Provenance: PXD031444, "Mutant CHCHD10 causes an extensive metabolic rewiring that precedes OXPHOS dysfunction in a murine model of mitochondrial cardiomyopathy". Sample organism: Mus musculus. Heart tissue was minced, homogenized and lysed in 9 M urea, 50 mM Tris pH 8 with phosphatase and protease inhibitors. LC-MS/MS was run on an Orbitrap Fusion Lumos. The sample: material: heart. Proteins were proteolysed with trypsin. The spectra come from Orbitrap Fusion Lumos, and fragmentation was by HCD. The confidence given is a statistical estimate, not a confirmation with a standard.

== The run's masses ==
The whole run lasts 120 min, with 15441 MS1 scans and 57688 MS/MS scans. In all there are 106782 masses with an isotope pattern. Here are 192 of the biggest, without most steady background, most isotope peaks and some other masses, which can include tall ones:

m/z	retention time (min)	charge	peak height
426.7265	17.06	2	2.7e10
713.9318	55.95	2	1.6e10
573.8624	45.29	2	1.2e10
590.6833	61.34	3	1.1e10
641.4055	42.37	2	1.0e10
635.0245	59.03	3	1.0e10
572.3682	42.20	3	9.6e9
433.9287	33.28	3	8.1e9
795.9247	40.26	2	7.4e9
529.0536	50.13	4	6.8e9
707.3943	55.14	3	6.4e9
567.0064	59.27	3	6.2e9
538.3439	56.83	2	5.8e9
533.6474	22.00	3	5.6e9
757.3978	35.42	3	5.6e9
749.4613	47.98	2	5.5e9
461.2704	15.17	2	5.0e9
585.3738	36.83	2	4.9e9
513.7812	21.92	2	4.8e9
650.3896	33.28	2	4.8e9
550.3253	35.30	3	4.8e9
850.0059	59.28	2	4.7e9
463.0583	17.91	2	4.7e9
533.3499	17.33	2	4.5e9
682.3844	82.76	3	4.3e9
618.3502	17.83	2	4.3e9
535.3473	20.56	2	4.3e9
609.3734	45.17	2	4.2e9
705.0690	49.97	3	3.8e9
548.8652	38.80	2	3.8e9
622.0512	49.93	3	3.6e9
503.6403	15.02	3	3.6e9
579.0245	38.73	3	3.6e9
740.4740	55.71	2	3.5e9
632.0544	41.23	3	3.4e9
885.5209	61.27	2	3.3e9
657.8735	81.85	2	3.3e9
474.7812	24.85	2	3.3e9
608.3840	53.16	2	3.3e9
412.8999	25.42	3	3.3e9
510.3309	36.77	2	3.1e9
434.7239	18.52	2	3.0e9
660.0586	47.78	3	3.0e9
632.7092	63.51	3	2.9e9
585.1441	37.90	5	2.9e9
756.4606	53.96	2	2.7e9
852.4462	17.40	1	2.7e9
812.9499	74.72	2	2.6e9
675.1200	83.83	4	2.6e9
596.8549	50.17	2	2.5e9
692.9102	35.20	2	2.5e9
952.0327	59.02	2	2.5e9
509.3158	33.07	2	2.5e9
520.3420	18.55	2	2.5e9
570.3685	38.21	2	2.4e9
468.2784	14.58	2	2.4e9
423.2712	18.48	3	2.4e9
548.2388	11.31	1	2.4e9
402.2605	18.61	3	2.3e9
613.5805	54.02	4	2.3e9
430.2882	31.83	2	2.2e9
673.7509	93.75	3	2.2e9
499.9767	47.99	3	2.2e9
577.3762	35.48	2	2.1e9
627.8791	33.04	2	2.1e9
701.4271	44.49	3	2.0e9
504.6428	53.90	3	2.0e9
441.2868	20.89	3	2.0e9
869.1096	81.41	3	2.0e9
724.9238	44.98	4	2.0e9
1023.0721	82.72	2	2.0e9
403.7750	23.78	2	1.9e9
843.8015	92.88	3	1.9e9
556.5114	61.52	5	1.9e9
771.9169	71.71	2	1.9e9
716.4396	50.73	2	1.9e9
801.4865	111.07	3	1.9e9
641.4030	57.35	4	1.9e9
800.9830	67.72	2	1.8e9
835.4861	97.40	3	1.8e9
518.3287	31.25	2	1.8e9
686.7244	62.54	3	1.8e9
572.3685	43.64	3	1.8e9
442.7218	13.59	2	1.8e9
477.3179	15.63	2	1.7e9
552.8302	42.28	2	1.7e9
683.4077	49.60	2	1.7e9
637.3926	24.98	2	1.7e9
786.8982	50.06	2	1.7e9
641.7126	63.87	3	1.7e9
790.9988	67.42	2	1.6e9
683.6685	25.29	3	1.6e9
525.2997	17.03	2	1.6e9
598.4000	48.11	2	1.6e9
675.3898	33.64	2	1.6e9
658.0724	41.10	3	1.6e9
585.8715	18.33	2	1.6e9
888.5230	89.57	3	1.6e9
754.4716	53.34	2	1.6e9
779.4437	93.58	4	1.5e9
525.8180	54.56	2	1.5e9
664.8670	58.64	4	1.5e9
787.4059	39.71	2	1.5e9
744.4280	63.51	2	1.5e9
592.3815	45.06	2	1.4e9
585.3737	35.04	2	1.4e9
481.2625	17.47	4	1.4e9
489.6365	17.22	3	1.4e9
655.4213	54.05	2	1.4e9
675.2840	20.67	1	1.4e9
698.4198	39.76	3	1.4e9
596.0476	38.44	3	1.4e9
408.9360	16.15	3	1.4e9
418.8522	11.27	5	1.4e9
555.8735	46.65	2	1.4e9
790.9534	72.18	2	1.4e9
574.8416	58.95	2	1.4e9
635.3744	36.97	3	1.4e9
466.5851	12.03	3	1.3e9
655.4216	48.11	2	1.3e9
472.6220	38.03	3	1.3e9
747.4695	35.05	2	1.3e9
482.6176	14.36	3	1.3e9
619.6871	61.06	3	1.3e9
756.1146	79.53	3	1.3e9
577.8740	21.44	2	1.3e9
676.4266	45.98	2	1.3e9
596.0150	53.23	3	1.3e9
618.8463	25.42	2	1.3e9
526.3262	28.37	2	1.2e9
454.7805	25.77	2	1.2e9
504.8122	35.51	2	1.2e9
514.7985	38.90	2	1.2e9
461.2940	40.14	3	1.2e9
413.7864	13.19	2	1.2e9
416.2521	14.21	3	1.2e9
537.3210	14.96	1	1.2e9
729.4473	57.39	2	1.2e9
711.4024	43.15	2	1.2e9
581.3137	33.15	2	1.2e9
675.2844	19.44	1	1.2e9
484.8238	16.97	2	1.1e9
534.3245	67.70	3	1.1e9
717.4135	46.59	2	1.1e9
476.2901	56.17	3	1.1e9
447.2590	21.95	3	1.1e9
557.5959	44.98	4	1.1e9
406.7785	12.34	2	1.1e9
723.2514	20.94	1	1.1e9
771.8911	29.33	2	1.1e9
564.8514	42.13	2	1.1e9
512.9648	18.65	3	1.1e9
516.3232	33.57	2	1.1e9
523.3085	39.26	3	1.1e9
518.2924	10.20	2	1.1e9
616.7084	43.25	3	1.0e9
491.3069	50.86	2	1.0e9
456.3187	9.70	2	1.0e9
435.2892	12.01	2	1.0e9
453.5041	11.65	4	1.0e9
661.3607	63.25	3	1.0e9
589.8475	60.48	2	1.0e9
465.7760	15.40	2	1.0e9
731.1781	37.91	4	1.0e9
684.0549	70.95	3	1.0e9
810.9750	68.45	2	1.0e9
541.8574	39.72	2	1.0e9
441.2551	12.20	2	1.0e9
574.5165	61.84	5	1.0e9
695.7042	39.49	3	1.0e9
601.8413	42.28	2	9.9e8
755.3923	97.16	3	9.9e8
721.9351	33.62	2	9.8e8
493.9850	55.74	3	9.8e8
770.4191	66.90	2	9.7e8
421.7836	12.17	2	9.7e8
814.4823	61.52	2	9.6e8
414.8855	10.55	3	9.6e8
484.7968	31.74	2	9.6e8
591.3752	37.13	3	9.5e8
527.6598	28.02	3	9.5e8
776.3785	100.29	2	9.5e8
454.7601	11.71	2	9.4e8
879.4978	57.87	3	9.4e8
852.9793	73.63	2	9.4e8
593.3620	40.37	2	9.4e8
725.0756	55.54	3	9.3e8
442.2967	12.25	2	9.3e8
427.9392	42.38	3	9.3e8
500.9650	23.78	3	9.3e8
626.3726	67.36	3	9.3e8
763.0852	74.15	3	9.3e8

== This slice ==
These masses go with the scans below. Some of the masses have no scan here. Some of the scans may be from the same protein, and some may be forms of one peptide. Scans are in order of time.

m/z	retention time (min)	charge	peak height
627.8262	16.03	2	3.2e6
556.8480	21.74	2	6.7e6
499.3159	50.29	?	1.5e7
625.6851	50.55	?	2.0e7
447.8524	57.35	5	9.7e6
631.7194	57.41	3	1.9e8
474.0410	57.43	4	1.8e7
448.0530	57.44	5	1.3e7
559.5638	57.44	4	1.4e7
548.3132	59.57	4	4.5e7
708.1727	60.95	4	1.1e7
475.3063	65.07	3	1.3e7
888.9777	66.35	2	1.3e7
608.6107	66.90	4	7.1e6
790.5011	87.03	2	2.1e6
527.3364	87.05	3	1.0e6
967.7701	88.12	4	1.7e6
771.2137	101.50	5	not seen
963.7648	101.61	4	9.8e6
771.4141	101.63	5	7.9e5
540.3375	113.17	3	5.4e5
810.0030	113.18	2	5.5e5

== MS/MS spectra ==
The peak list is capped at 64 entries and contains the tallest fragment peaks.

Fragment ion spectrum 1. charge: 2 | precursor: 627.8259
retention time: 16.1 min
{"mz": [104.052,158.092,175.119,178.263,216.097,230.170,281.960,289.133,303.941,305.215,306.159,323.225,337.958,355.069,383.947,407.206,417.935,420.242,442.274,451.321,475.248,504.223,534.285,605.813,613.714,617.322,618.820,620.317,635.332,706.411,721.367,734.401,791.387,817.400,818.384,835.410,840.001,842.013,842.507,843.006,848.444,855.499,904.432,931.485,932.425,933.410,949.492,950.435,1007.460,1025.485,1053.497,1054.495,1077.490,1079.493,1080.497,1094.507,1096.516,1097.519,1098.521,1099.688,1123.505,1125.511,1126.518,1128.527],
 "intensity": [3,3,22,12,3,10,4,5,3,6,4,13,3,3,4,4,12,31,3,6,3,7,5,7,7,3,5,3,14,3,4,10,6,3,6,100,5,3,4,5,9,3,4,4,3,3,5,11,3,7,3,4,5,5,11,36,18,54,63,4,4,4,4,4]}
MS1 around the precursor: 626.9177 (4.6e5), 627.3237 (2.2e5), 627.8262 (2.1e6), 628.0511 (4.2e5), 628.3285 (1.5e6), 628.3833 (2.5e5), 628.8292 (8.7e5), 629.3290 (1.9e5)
Top hit: [TMTpro]-N[Deamidated]NTVNTMR [secure]
Peak annotations: y7+ = 835.410, b1+ = 420.242, y1+ = 175.119, b3+ = 635.332, b4+ = 734.401, b5+ = 848.444, y4-NH3+ = 504.223, y7-NH3+ = 818.384, intact tag = 305.215, b2+ = 534.285, p-H2O++ = 618.820, y2-NH3+ = 289.133, b6+ = 949.492, y3+ = 407.206, y6+ = 721.367, y2+ = 306.159, b6-H2O+ = 931.485, imm. M = 104.052, y7-H2O+ = 817.400, y1-NH3+ = 158.092, b3-H2O+ = 617.322, y5+ = 620.317

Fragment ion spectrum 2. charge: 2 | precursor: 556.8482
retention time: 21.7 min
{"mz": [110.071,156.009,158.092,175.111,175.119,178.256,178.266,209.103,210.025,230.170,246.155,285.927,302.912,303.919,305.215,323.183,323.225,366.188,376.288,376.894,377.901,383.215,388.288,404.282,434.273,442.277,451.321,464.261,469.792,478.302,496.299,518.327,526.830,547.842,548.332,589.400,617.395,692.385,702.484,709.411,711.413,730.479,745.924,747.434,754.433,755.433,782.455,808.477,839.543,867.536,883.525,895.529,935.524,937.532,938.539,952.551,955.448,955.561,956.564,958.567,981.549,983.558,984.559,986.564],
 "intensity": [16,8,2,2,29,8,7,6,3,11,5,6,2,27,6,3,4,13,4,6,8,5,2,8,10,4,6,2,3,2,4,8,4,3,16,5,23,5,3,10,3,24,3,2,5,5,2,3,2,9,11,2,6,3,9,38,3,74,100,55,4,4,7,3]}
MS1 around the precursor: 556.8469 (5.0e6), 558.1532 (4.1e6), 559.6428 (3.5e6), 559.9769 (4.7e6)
Top hit: [TMTpro]-VNVIHAR [secure]
Peak annotations: y1+ = 175.119, b4+ = 730.479, b3+ = 617.395, p-NH3++ = 548.332, imm. H = 110.071, y3-NH3+ = 366.188, b5++ = 434.273, y6+ = 709.411, b5+ = 867.536, b2+ = 518.327, b1+ = 404.282, intact tag = 305.215, y2+ = 246.155, y6-NH3+ = 692.385, y3+ = 383.215, a3+ = 589.400, y4+ = 496.299, a1+ = 376.288, b6++ = 469.792, p-H2O++ = 547.842, a4+ = 702.484, int(NVIH) = 464.261, y1-NH3+ = 158.092, a5+ = 839.543

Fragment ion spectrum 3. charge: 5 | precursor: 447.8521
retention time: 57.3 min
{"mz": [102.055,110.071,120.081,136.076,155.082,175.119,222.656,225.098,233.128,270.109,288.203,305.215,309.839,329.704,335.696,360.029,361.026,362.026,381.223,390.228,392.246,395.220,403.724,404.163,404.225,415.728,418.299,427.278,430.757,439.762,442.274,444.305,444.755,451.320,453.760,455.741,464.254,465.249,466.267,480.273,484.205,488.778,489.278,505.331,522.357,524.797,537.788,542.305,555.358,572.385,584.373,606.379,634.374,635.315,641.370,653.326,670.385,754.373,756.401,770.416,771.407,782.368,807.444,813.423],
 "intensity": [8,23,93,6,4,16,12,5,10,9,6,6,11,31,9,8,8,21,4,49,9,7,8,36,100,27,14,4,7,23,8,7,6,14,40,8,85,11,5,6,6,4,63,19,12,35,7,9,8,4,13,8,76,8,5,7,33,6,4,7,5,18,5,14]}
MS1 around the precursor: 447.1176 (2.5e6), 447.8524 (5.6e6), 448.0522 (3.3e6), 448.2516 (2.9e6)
Top hit: [TMTpro]-HLDHVAALFPGDVDRLR [secure]
Peak annotations: b4++ = 404.225, imm. F = 120.081, y8++ = 464.254, b6++ = 489.278, b5++ = 453.760, b7++ = 524.797, b3+ = 670.385, y5++ = 329.704, y7++ = 415.728, imm. H = 110.071, y1+ = 175.119, y7-NH3+ = 813.423, y3++ = 222.656, y8+++ = 309.839, int(LDHV) = 465.249, y4-NH3+ = 542.305, int(PGD) = 270.109, b3++ = 335.696, y8-NH3++ = 455.741, b2+ = 555.358, b1+ = 442.274, b4-H2O++ = 395.220, y9++ = 537.788, y3+ = 444.305, y2+ = 288.203, b6-H2O++ = 480.273, intact tag = 305.215, int(PGDVD) = 484.205, b5-H2O++ = 444.755, y5-NH3+ = 641.370, b4+ = 807.444, int(PG) = 155.082, y3-NH3+ = 427.278, y6-NH3+ = 756.401

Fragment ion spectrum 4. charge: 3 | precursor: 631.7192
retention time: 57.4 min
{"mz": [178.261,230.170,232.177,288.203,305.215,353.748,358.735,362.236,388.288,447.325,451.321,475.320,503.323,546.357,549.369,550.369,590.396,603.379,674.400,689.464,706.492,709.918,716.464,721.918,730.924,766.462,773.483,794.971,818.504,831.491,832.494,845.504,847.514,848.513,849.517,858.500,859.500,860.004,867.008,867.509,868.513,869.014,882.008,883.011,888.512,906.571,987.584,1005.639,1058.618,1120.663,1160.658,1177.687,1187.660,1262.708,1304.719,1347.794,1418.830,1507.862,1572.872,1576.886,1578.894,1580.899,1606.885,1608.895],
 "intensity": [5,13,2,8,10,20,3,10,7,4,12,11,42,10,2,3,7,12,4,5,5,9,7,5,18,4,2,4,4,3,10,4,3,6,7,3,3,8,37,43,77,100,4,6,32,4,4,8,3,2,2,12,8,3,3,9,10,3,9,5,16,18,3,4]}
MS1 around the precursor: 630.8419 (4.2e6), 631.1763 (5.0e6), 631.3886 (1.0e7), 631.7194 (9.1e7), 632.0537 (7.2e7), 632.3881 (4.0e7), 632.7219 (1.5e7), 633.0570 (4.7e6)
Top hit: [TMTpro]-GIAGLGDVAEVRK[TMTpro] [secure]
Peak annotations: y6++ = 503.323, b7+ = 888.512, y3++ = 353.748, y8+ = 1177.687, b4+ = 603.379, y1+ = 451.321, b2+ = 475.320, b3+ = 546.357, y11+ = 1418.830, intact tag = 305.215, b1+ = 362.236, y11++ = 709.918, y10+ = 1347.794, y6+ = 1005.639, b10+ = 1187.660, y2-NH3+ = 590.396, b5+ = 716.464, y3-NH3+ = 689.464, y3+ = 706.492, b12++ = 721.918, y12++ = 766.462, y10++ = 674.400, y4-NH3+ = 818.504, b8+ = 987.584, a2+ = 447.325, y5+ = 906.571, b9+ = 1058.618, y7+ = 1120.663, y8-NH3+ = 1160.658, b6+ = 773.483

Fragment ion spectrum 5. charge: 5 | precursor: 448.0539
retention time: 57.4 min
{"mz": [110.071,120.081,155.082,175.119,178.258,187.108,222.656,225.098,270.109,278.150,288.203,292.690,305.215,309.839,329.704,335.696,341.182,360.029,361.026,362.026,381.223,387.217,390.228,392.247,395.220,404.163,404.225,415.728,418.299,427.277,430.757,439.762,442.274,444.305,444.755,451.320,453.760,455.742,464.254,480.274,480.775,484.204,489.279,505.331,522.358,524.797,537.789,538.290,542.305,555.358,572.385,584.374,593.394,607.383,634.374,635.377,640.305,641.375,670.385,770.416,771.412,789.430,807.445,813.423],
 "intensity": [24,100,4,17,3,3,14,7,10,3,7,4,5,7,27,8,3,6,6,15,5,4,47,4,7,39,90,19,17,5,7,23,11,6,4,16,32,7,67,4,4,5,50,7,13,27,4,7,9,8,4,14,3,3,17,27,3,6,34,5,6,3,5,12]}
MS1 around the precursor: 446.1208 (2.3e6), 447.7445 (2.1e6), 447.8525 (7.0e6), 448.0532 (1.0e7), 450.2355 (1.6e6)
Top hit: [TMTpro]-HLDHVAALFPGDVDRLR with an M+1 precursor [secure]
Peak annotations: imm. F = 120.081, b4++ = 404.225, y8++ = 464.254, b6++ = 489.279, b3+ = 670.385, b5++ = 453.760, b7++ = 524.797, y5++ = 329.704, imm. H = 110.071, y7++ = 415.728, y1+ = 175.119, y3++ = 222.656, y7-NH3+ = 813.423, b1+ = 442.274, int(PGD) = 270.109, y4-NH3+ = 542.305, b3++ = 335.696, b2+ = 555.358, y8+++ = 309.839, y2+ = 288.203, y8-NH3++ = 455.742, b4-H2O++ = 395.220, y9++ 13C = 538.290, y3+ = 444.305, y5-NH3+ = 641.375, int(PGDVD) = 484.204, y3-NH3+ = 427.277, intact tag = 305.215, b4+ = 807.445, int(PG) = 155.082, y6++ = 387.217, y9++ = 537.789, b6-H2O++ 13C = 480.775, b6-H2O++ = 480.274, b5-H2O++ = 444.755, int(PGDVDR) = 640.305, b12++ = 789.430

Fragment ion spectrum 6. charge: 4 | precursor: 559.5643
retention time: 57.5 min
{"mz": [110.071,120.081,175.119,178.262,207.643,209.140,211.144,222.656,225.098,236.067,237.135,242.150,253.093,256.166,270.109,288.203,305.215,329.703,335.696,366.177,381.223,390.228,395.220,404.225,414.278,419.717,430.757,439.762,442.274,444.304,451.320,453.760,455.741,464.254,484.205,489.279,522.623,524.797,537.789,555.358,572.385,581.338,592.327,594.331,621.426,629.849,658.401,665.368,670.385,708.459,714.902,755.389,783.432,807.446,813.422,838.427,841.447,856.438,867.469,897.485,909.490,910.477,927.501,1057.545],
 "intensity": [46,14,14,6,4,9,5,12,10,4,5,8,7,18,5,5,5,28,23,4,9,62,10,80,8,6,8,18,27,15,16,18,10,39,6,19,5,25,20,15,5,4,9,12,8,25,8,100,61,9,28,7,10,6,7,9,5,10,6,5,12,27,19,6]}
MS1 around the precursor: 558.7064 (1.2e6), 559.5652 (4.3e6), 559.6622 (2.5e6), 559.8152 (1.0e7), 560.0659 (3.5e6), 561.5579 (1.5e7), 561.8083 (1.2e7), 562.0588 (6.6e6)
The same neutral mass as scan 3, at another charge and at about the same time. The peaks in common include scan 3's b7++, y1+, y2+, y3+, y3++, y5++, y8++ and y9++.
Top hit: [TMTpro]-HLDHVAALFPGDVDRLR [secure]
Peak annotations: y12++ = 665.368, b4++ = 404.225, b3+ = 670.385, imm. H = 110.071, y8++ = 464.254, y5++ = 329.703, y13++ = 714.902, y8-NH3+ = 910.477, b1+ = 442.274, y11++ = 629.849, b7++ = 524.797, b3++ = 335.696, y9++ = 537.789, y8+ = 927.501, b6++ = 489.279, b5++ = 453.760, int(AAL) = 256.166, y3+ = 444.304, b2+ = 555.358, y1+ = 175.119, imm. F = 120.081, y3++ = 222.656, y10++ = 594.331, y8-H2O+ = 909.490, b4-H2O++ = 395.220, y8-NH3++ = 455.741, int(DH-CO) = 225.098, y14++ = 783.432, int(HV-CO) = 209.140, y5+ = 658.401, int(VAA) = 242.150, a1+ = 414.278, y7-NH3+ = 813.422, int(DH) = 253.093, b4+ = 807.446, int(PGDVD) = 484.205, y9-NH3+ = 1057.545, y2+ = 288.203, int(HV) = 237.135, y14+++ = 522.623, int(PGD) = 270.109, intact tag = 305.215, y16++ = 897.485, int(LDH) = 366.177, b8++ = 581.338

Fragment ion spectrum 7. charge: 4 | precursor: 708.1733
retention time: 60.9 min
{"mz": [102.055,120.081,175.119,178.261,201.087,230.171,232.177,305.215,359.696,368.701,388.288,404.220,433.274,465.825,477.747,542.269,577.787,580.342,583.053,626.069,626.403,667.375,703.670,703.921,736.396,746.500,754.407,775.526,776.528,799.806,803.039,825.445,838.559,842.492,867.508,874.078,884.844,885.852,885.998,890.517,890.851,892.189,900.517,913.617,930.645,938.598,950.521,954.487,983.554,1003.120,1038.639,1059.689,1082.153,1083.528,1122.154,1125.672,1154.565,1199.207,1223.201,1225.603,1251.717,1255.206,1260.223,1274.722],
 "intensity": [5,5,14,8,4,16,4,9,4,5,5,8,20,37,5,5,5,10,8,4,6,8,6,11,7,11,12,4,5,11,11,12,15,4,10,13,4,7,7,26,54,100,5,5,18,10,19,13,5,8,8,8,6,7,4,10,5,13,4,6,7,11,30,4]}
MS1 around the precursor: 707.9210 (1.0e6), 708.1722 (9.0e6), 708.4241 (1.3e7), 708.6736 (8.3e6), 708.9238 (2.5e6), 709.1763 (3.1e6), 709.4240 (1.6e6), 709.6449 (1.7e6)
Top hit: [TMTpro]-QFSSAEEAALK[TMTpro]EPIIK[TMTpro]R [secure]
Peak annotations: y5++ = 465.825, b1+ = 433.274, b12++ = 950.521, y5+ = 930.645, y9++ = 838.559, y1+ = 175.119, b6+ = 954.487, y16++ = 1199.207, y10++ = 874.078, b5+ = 825.445, b4+ = 754.407, p-NH3++++ = 703.921, y8++ = 803.039, y16+++ = 799.806, y7++ = 746.500, y15++ = 1125.672, y11++ = 938.598, b2+ = 580.342, intact tag = 305.215, y12++ = 1003.120, y6+ = 1059.689, b3+ = 667.375, y10+++ = 583.053, y13++ = 1038.639, b16+++ = 885.852, b7+ = 1083.528, b4-H2O+ = 736.396, b11++ = 885.998, y14++ = 1082.153, y11+++ 13C = 626.403, b9+ = 1225.603, p-H2O++++ = 703.670, b8+ = 1154.565, y5-NH3+ = 913.617, imm. E = 102.055, imm. F = 120.081, y11+++ = 626.069, int(AE) = 201.087

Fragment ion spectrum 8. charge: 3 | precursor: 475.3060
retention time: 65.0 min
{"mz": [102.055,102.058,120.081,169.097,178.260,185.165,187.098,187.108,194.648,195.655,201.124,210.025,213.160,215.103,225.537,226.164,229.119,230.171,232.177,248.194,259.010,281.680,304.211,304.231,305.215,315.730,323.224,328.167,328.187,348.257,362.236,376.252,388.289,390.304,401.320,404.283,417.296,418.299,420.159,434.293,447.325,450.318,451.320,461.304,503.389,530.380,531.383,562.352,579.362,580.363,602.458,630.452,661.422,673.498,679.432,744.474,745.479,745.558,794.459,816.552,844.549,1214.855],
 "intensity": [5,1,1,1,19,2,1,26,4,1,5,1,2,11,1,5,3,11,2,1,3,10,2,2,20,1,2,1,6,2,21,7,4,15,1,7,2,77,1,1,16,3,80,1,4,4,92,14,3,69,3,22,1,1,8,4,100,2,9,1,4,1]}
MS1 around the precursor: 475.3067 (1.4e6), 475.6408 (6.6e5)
Top hit: [TMTpro]-ILVDVEK[TMTpro] [secure]
Peak annotations: b4+ = 745.479, b2+ = 531.383, y1+ = 451.320, b1+ = 418.299, y2+ = 580.363, int(VD-CO) = 187.108, b3+ = 630.452, intact tag = 305.215, a1+ = 390.304, y2-H2O+ = 562.352, int(VD) = 215.103, y2-H2O++ = 281.680, y4+ = 794.459, y3+ = 679.432, int(LVD) = 328.187, imm. E = 102.055, int(VE-CO) = 201.124, y1++ = 226.164, a2+ = 503.389, b5+ = 844.549, int(VE) = 229.119, a3+ = 602.458, int(LV-CO) = 185.165, int(LV) = 213.160, y3-H2O+ = 661.422, a5+ = 816.552, y1-NH3+ = 434.293

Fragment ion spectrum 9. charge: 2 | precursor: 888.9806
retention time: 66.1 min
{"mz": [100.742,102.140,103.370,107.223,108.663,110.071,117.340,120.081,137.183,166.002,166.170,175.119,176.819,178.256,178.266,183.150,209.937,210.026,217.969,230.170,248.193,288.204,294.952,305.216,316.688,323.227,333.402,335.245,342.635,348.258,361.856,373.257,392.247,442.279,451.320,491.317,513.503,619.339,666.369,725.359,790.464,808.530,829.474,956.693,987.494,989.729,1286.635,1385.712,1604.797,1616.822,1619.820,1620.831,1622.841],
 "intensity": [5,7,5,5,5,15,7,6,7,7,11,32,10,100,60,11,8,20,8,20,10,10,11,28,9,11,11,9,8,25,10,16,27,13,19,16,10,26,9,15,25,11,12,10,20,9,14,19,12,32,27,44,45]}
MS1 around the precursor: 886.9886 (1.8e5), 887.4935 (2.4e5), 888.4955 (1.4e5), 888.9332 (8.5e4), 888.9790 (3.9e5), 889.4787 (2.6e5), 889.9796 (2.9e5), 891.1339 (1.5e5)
Top hit: [TMTpro]-SVGLEVYTQSFSR [favoured]
Peak annotations: y1+ = 175.119, intact tag = 305.216, b1+ = 392.247, b5+ = 790.464, y8+ = 987.494, y12+ = 1385.712, b2+ = 491.317, y6+ = 725.359, y11+ = 1286.635, imm. F = 120.081

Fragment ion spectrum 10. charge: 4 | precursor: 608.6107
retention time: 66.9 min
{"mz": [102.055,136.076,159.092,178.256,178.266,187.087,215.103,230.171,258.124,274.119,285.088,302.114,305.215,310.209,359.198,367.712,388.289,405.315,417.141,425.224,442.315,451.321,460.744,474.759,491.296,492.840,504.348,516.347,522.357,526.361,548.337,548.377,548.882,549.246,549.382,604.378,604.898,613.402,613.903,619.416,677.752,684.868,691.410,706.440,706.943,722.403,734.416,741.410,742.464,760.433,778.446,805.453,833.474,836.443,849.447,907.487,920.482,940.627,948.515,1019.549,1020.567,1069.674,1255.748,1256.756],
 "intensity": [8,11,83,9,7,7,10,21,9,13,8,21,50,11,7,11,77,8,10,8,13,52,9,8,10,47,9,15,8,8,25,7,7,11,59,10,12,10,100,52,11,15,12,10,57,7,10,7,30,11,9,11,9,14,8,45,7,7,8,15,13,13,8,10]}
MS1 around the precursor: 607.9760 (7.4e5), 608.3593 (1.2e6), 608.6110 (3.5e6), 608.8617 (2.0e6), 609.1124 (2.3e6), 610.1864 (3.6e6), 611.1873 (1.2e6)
Top hit: VDWDK[TMTpro]AWEITK[TMTpro]K[TMTpro] [secure]
Peak annotations: y5++ = 613.903, imm. W = 159.092, y4++ = 549.382, y6++ = 706.943, y1+ = 451.321, intact tag = 305.215, y3++ = 492.840, y7++ = 742.464, int(DK[TMTpro]) = 548.337, int(DW) = 302.114, b6+ = 1019.549, y2++ = 442.315, int(DW-CO) = 274.119, y5-H2O++ = 604.898, int(WDK[TMTpro]A) = 805.453, y9+++ = 677.752, int(DWD) = 417.141, int(WDK[TMTpro]) = 734.416, b2+ = 215.103, int(K[TMTpro]A) = 504.348, int(AW) = 258.124, b5+ = 948.515, int(DWDK[TMTpro]) = 849.447, imm. E = 102.055, b5++ = 474.759

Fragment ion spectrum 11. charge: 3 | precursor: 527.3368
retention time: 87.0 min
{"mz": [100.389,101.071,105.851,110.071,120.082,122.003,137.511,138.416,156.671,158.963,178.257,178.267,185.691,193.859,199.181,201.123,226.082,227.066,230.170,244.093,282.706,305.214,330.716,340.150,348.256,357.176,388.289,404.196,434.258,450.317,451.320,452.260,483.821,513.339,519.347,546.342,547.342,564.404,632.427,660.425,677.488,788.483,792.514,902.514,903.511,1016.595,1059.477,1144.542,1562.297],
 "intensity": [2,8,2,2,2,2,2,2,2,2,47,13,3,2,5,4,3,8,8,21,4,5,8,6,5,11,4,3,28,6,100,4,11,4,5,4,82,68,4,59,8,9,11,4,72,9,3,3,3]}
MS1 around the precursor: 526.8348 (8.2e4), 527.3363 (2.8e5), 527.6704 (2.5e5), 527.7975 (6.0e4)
Top hit: [TMTpro]-EILQDLIK[TMTpro] [secure]
Peak annotations: y1+ = 451.320, b2+ = 547.342, b5+ = 903.511, y2+ = 564.404, b3+ = 660.425, b1+ = 434.258, int(QD) = 244.093, int(LQD) = 357.176, y4+ = 792.514, b4+ = 788.483, b6+ = 1016.595, imm. Q = 101.071, y3+ = 677.488, a2+ = 519.347, intact tag = 305.214, a3+ = 632.427, y2++ = 282.706

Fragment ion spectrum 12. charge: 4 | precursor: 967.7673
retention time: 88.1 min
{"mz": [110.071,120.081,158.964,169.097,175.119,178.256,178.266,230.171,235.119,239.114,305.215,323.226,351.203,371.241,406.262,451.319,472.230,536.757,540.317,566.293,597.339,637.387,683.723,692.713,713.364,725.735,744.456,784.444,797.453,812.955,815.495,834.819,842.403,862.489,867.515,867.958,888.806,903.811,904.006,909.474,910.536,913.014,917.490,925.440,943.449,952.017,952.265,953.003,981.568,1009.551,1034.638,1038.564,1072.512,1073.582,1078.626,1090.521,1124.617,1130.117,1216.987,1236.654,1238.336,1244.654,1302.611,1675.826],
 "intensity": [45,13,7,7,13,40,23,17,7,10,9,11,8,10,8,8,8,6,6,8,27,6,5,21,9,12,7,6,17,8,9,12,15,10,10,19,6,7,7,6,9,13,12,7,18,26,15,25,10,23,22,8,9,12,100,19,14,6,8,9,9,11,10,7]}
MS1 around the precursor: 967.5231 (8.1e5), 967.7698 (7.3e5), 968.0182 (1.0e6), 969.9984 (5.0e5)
Top hit: [TMTpro]-TC[Carbamidomethyl]FETFPDK[TMTpro]VAIQLNDTHPALSIPELM[Oxidation]R [secure]
Peak annotations: y10-CH4SO+ = 1078.626, imm. H = 110.071, y5-CH4SO+ = 597.339, b11++ = 953.003, b12++ = 1009.551, b6+ = 1090.521, b9++ = 867.958, b5+ = 943.449, y7-CH4SO+ = 797.453, b4+ = 842.403, y10-H2O+ = 1124.617, imm. F = 120.081, y1+ = 175.119, b13++ = 1073.582, b10++ = 917.490, b16++ = 1244.654, b8+ = 1302.611, y3-CH4SO+ = 371.241, y9-CH4SO+ = 981.568, y8-CH4SO+ = 910.536, intact tag = 305.215, b3+ = 713.364, b6-H2O+ = 1072.512, int(PDK[TMTpro]VA) = 815.495, b1+ = 406.262, b2+ = 566.293, int(PDK[TMTpro]V) = 744.456, b5-H2O+ = 925.440, b18+++ = 909.474, b14++ = 1130.117

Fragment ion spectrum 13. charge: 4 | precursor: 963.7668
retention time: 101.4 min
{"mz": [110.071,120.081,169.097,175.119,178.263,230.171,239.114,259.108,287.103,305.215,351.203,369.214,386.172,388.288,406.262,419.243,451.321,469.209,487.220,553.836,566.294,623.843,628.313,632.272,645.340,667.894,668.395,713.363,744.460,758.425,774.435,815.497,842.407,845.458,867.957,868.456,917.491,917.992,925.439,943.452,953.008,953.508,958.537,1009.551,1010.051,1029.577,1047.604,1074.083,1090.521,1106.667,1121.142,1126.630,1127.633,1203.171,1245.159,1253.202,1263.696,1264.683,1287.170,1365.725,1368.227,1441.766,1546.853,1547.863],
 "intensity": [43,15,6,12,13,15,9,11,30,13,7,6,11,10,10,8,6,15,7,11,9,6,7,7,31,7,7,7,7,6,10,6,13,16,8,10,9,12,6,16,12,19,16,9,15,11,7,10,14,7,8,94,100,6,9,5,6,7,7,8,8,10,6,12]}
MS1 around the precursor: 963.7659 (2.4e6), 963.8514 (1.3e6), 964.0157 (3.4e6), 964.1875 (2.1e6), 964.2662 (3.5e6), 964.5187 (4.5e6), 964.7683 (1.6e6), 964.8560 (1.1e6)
Compared with scan 12, this peptide measures about 16.00 Da lighter. The peaks in common include scan 12's b4+, b5+, b6+, b9++, b10++, b11++, b12++ and y1+.
Top hit: [TMTpro]-TC[Carbamidomethyl]FETFPDK[TMTpro]VAIQLNDTHPALSIPELMR [secure]
Peak annotations: y10+ 13C = 1127.633, y10+ = 1126.630, imm. H = 110.071, y5+ = 645.340, b11++ 13C = 953.508, y7+ = 845.458, y8+ = 958.537, b5+ = 943.452, b12++ 13C = 1010.051, imm. F = 120.081, b6+ = 1090.521, b4+ = 842.407, intact tag = 305.215, b10++ 13C = 917.992, y1+ = 175.119, b11++ = 953.008, y9+ = 1029.577, b1+ = 406.262, b9++ 13C = 868.456, b12++ = 1009.551, b2+ = 566.294, int(TH) = 239.114, b10++ = 917.491, y3+ = 419.243, b9++ = 867.957, int(PDK[TMTpro]V) = 744.460, y5-NH3+ = 628.313, b3+ = 713.363, int(PDK[TMTpro]VA) = 815.497, int(PALS) = 369.214, y6+ = 758.425, y11+ = 1263.696, int(PA) = 169.097, b5-H2O+ = 925.439

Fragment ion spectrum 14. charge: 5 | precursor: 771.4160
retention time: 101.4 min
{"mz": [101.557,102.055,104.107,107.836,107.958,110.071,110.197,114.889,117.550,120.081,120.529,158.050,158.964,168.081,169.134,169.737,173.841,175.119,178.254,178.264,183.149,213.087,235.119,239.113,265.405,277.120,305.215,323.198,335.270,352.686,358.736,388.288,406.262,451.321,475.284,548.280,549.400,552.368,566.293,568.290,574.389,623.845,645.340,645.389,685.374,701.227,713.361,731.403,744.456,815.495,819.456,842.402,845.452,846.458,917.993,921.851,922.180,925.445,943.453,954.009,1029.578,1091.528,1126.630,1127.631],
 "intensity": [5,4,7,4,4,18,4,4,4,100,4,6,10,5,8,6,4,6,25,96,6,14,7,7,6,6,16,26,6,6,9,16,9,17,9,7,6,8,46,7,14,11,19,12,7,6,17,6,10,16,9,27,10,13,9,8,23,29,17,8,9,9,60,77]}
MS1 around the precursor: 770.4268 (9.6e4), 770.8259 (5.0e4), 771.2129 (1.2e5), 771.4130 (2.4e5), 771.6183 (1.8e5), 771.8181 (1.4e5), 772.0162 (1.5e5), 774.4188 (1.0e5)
Top hit: [TMTpro]-TC[Carbamidomethyl]FETFPDK[TMTpro]VAIQLNDTHPALSIPELMR with an M+1 precursor [probable]
Peak annotations: imm. F = 120.081, y10+ 13C = 1127.631, y10+ = 1126.630, b2+ = 566.293, b5-H2O+ = 925.445, b4+ = 842.402, y5+ = 645.340, imm. H = 110.071, b5+ = 943.453, b3+ = 713.361, intact tag = 305.215, int(PDK[TMTpro]VA) = 815.495, int(PD) = 213.087, y7+ 13C = 846.458, int(PDK[TMTpro]) = 645.389, int(PDK[TMTpro]V) = 744.456, y7+ = 845.452, b1+ = 406.262, y9+ = 1029.578, int(TH) = 239.113, int(HP) = 235.119, a3+ = 685.374, y1+ = 175.119, int(FE) = 277.120, imm. E = 102.055

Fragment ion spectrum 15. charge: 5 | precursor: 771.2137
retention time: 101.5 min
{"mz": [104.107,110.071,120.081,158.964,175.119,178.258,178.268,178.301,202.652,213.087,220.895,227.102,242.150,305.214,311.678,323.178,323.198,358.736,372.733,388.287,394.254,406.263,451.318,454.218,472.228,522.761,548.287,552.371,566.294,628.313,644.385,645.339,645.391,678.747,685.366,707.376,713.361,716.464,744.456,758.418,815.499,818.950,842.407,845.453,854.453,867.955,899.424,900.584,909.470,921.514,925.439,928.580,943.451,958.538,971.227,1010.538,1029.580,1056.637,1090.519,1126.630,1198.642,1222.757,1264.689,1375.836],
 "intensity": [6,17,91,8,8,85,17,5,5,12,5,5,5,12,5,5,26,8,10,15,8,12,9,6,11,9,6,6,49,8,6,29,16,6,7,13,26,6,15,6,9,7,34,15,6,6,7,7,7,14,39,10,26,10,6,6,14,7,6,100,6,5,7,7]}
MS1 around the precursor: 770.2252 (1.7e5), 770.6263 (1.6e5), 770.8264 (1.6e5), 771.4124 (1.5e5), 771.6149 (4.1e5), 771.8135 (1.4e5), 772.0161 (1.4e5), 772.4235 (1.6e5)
The same neutral mass as scan 13, in a different charge state and at about the same time. The peaks in common include scan 13's b9++, y1+, y5+, y6+, y7+, y8+, y9+ and y10+.
Top hit: [TMTpro]-TC[Carbamidomethyl]FETFPDK[TMTpro]VAIQLNDTHPALSIPELMR [secure]
Peak annotations: y10+ = 1126.630, imm. F = 120.081, b2+ = 566.294, b5-H2O+ = 925.439, b4+ = 842.407, y5+ = 645.339, b3+ = 713.361, b5+ = 943.451, imm. H = 110.071, int(PDK[TMTpro]) = 645.391, y7+ = 845.453, int(PDK[TMTpro]V) = 744.456, y22+++ = 921.514, y9+ = 1029.580, intact tag = 305.214, b1+ = 406.263, int(PD) = 213.087, int(PDK[TMTpro]VAI) = 928.580, y8+ = 958.538, int(PDK[TMTpro]VA) = 815.499, y1+ = 175.119, y5-NH3+ = 628.313, b18+++ = 909.470, a3+ = 685.366, y6+ = 758.418, b9++ = 867.955, b6+ = 1090.519, y4+ = 548.287, int(IQ) = 242.150, int(PE) = 227.102

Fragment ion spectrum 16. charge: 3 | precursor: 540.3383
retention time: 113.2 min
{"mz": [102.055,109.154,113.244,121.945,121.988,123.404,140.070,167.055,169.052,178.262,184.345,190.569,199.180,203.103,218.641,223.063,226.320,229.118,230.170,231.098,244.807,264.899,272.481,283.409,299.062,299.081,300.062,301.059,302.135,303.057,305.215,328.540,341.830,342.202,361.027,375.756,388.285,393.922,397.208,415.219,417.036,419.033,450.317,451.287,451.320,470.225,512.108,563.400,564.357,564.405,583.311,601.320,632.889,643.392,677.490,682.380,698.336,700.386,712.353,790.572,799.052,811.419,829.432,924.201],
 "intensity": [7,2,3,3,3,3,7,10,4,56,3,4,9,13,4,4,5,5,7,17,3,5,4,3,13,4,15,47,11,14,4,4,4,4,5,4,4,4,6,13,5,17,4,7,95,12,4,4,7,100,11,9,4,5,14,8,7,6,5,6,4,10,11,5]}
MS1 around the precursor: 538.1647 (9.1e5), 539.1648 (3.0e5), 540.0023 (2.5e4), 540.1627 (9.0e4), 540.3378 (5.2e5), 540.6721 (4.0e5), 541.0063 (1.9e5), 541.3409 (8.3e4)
Top hit: TEALSVVELLLK[TMTpro] [secure]
Peak annotations: y2+ = 564.405, y1+ = 451.320, b2+ = 231.098, y3+ = 677.490, b4+ = 415.219, a2+ = 203.103, b8+ = 829.432, b6-H2O+ = 583.311, b3+ = 302.135, b8-H2O+ = 811.419, b6+ = 601.320, b7-H2O+ = 682.380, imm. E = 102.055, b7+ = 700.386, b4-H2O+ = 397.208, y4+ = 790.572, int(VE) = 229.118, intact tag = 305.215, int(VEL) = 342.202

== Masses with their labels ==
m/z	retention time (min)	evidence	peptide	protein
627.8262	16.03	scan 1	[TMTpro]-N[Deamidated]NTVNTMR	Pygb (or a close relative)
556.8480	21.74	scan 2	[TMTpro]-VNVIHAR	Ap2m1
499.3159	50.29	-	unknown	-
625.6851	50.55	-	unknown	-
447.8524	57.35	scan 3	[TMTpro]-HLDHVAALFPGDVDRLR	Pygb
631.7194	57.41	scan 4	[TMTpro]-GIAGLGDVAEVRK[TMTpro]	Pygb
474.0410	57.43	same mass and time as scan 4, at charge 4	[TMTpro]-GIAGLGDVAEVRK[TMTpro]	Pygb
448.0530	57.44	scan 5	[TMTpro]-HLDHVAALFPGDVDRLR with an M+1 precursor	Pygb
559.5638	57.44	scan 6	[TMTpro]-HLDHVAALFPGDVDRLR	Pygb
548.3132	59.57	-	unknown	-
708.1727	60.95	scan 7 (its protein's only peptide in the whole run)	[TMTpro]-QFSSAEEAALK[TMTpro]EPIIK[TMTpro]R	Mccc2 (rests on one peptide)
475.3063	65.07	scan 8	[TMTpro]-ILVDVEK[TMTpro]	Pygb
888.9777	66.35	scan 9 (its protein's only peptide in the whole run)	[TMTpro]-SVGLEVYTQSFSR (uncertain)	Gpaa1, if the peptide is right (rests on one peptide)
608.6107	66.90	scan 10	VDWDK[TMTpro]AWEITK[TMTpro]K[TMTpro]	Pygb
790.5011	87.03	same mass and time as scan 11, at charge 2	[TMTpro]-EILQDLIK[TMTpro]	Ecpas
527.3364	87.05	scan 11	[TMTpro]-EILQDLIK[TMTpro]	Ecpas
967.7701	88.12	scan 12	[TMTpro]-TC[Carbamidomethyl]FETFPDK[TMTpro]VAIQLNDTHPALSIPELM[Oxidation]R	Pygb
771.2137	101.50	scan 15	[TMTpro]-TC[Carbamidomethyl]FETFPDK[TMTpro]VAIQLNDTHPALSIPELMR	Pygb
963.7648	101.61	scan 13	[TMTpro]-TC[Carbamidomethyl]FETFPDK[TMTpro]VAIQLNDTHPALSIPELMR	Pygb
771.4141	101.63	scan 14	[TMTpro]-TC[Carbamidomethyl]FETFPDK[TMTpro]VAIQLNDTHPALSIPELMR with an M+1 precursor	Pygb
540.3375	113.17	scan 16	TEALSVVELLLK[TMTpro]	Ecpas
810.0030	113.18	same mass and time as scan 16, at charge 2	TEALSVVELLLK[TMTpro]	Ecpas

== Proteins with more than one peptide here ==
- Scans 1, 3, 4, 5, 6, 8, 10, 12, 13, 14 and 15: 6 peptides of Glycogen phosphorylase, brain form (Pygb, Q8CI94). These scans cover residues 18-30, 236-243, 325-371 and 411-427 of its 843 residues. 1 of the peptides could also come from a close relative.
- Scans 11 and 16: 2 peptides of Proteasome adapter and scaffold protein ECM29 (Ecpas, Q6PDI5). These scans cover residues 1157-1164 and 1780-1791 of its 1840 residues.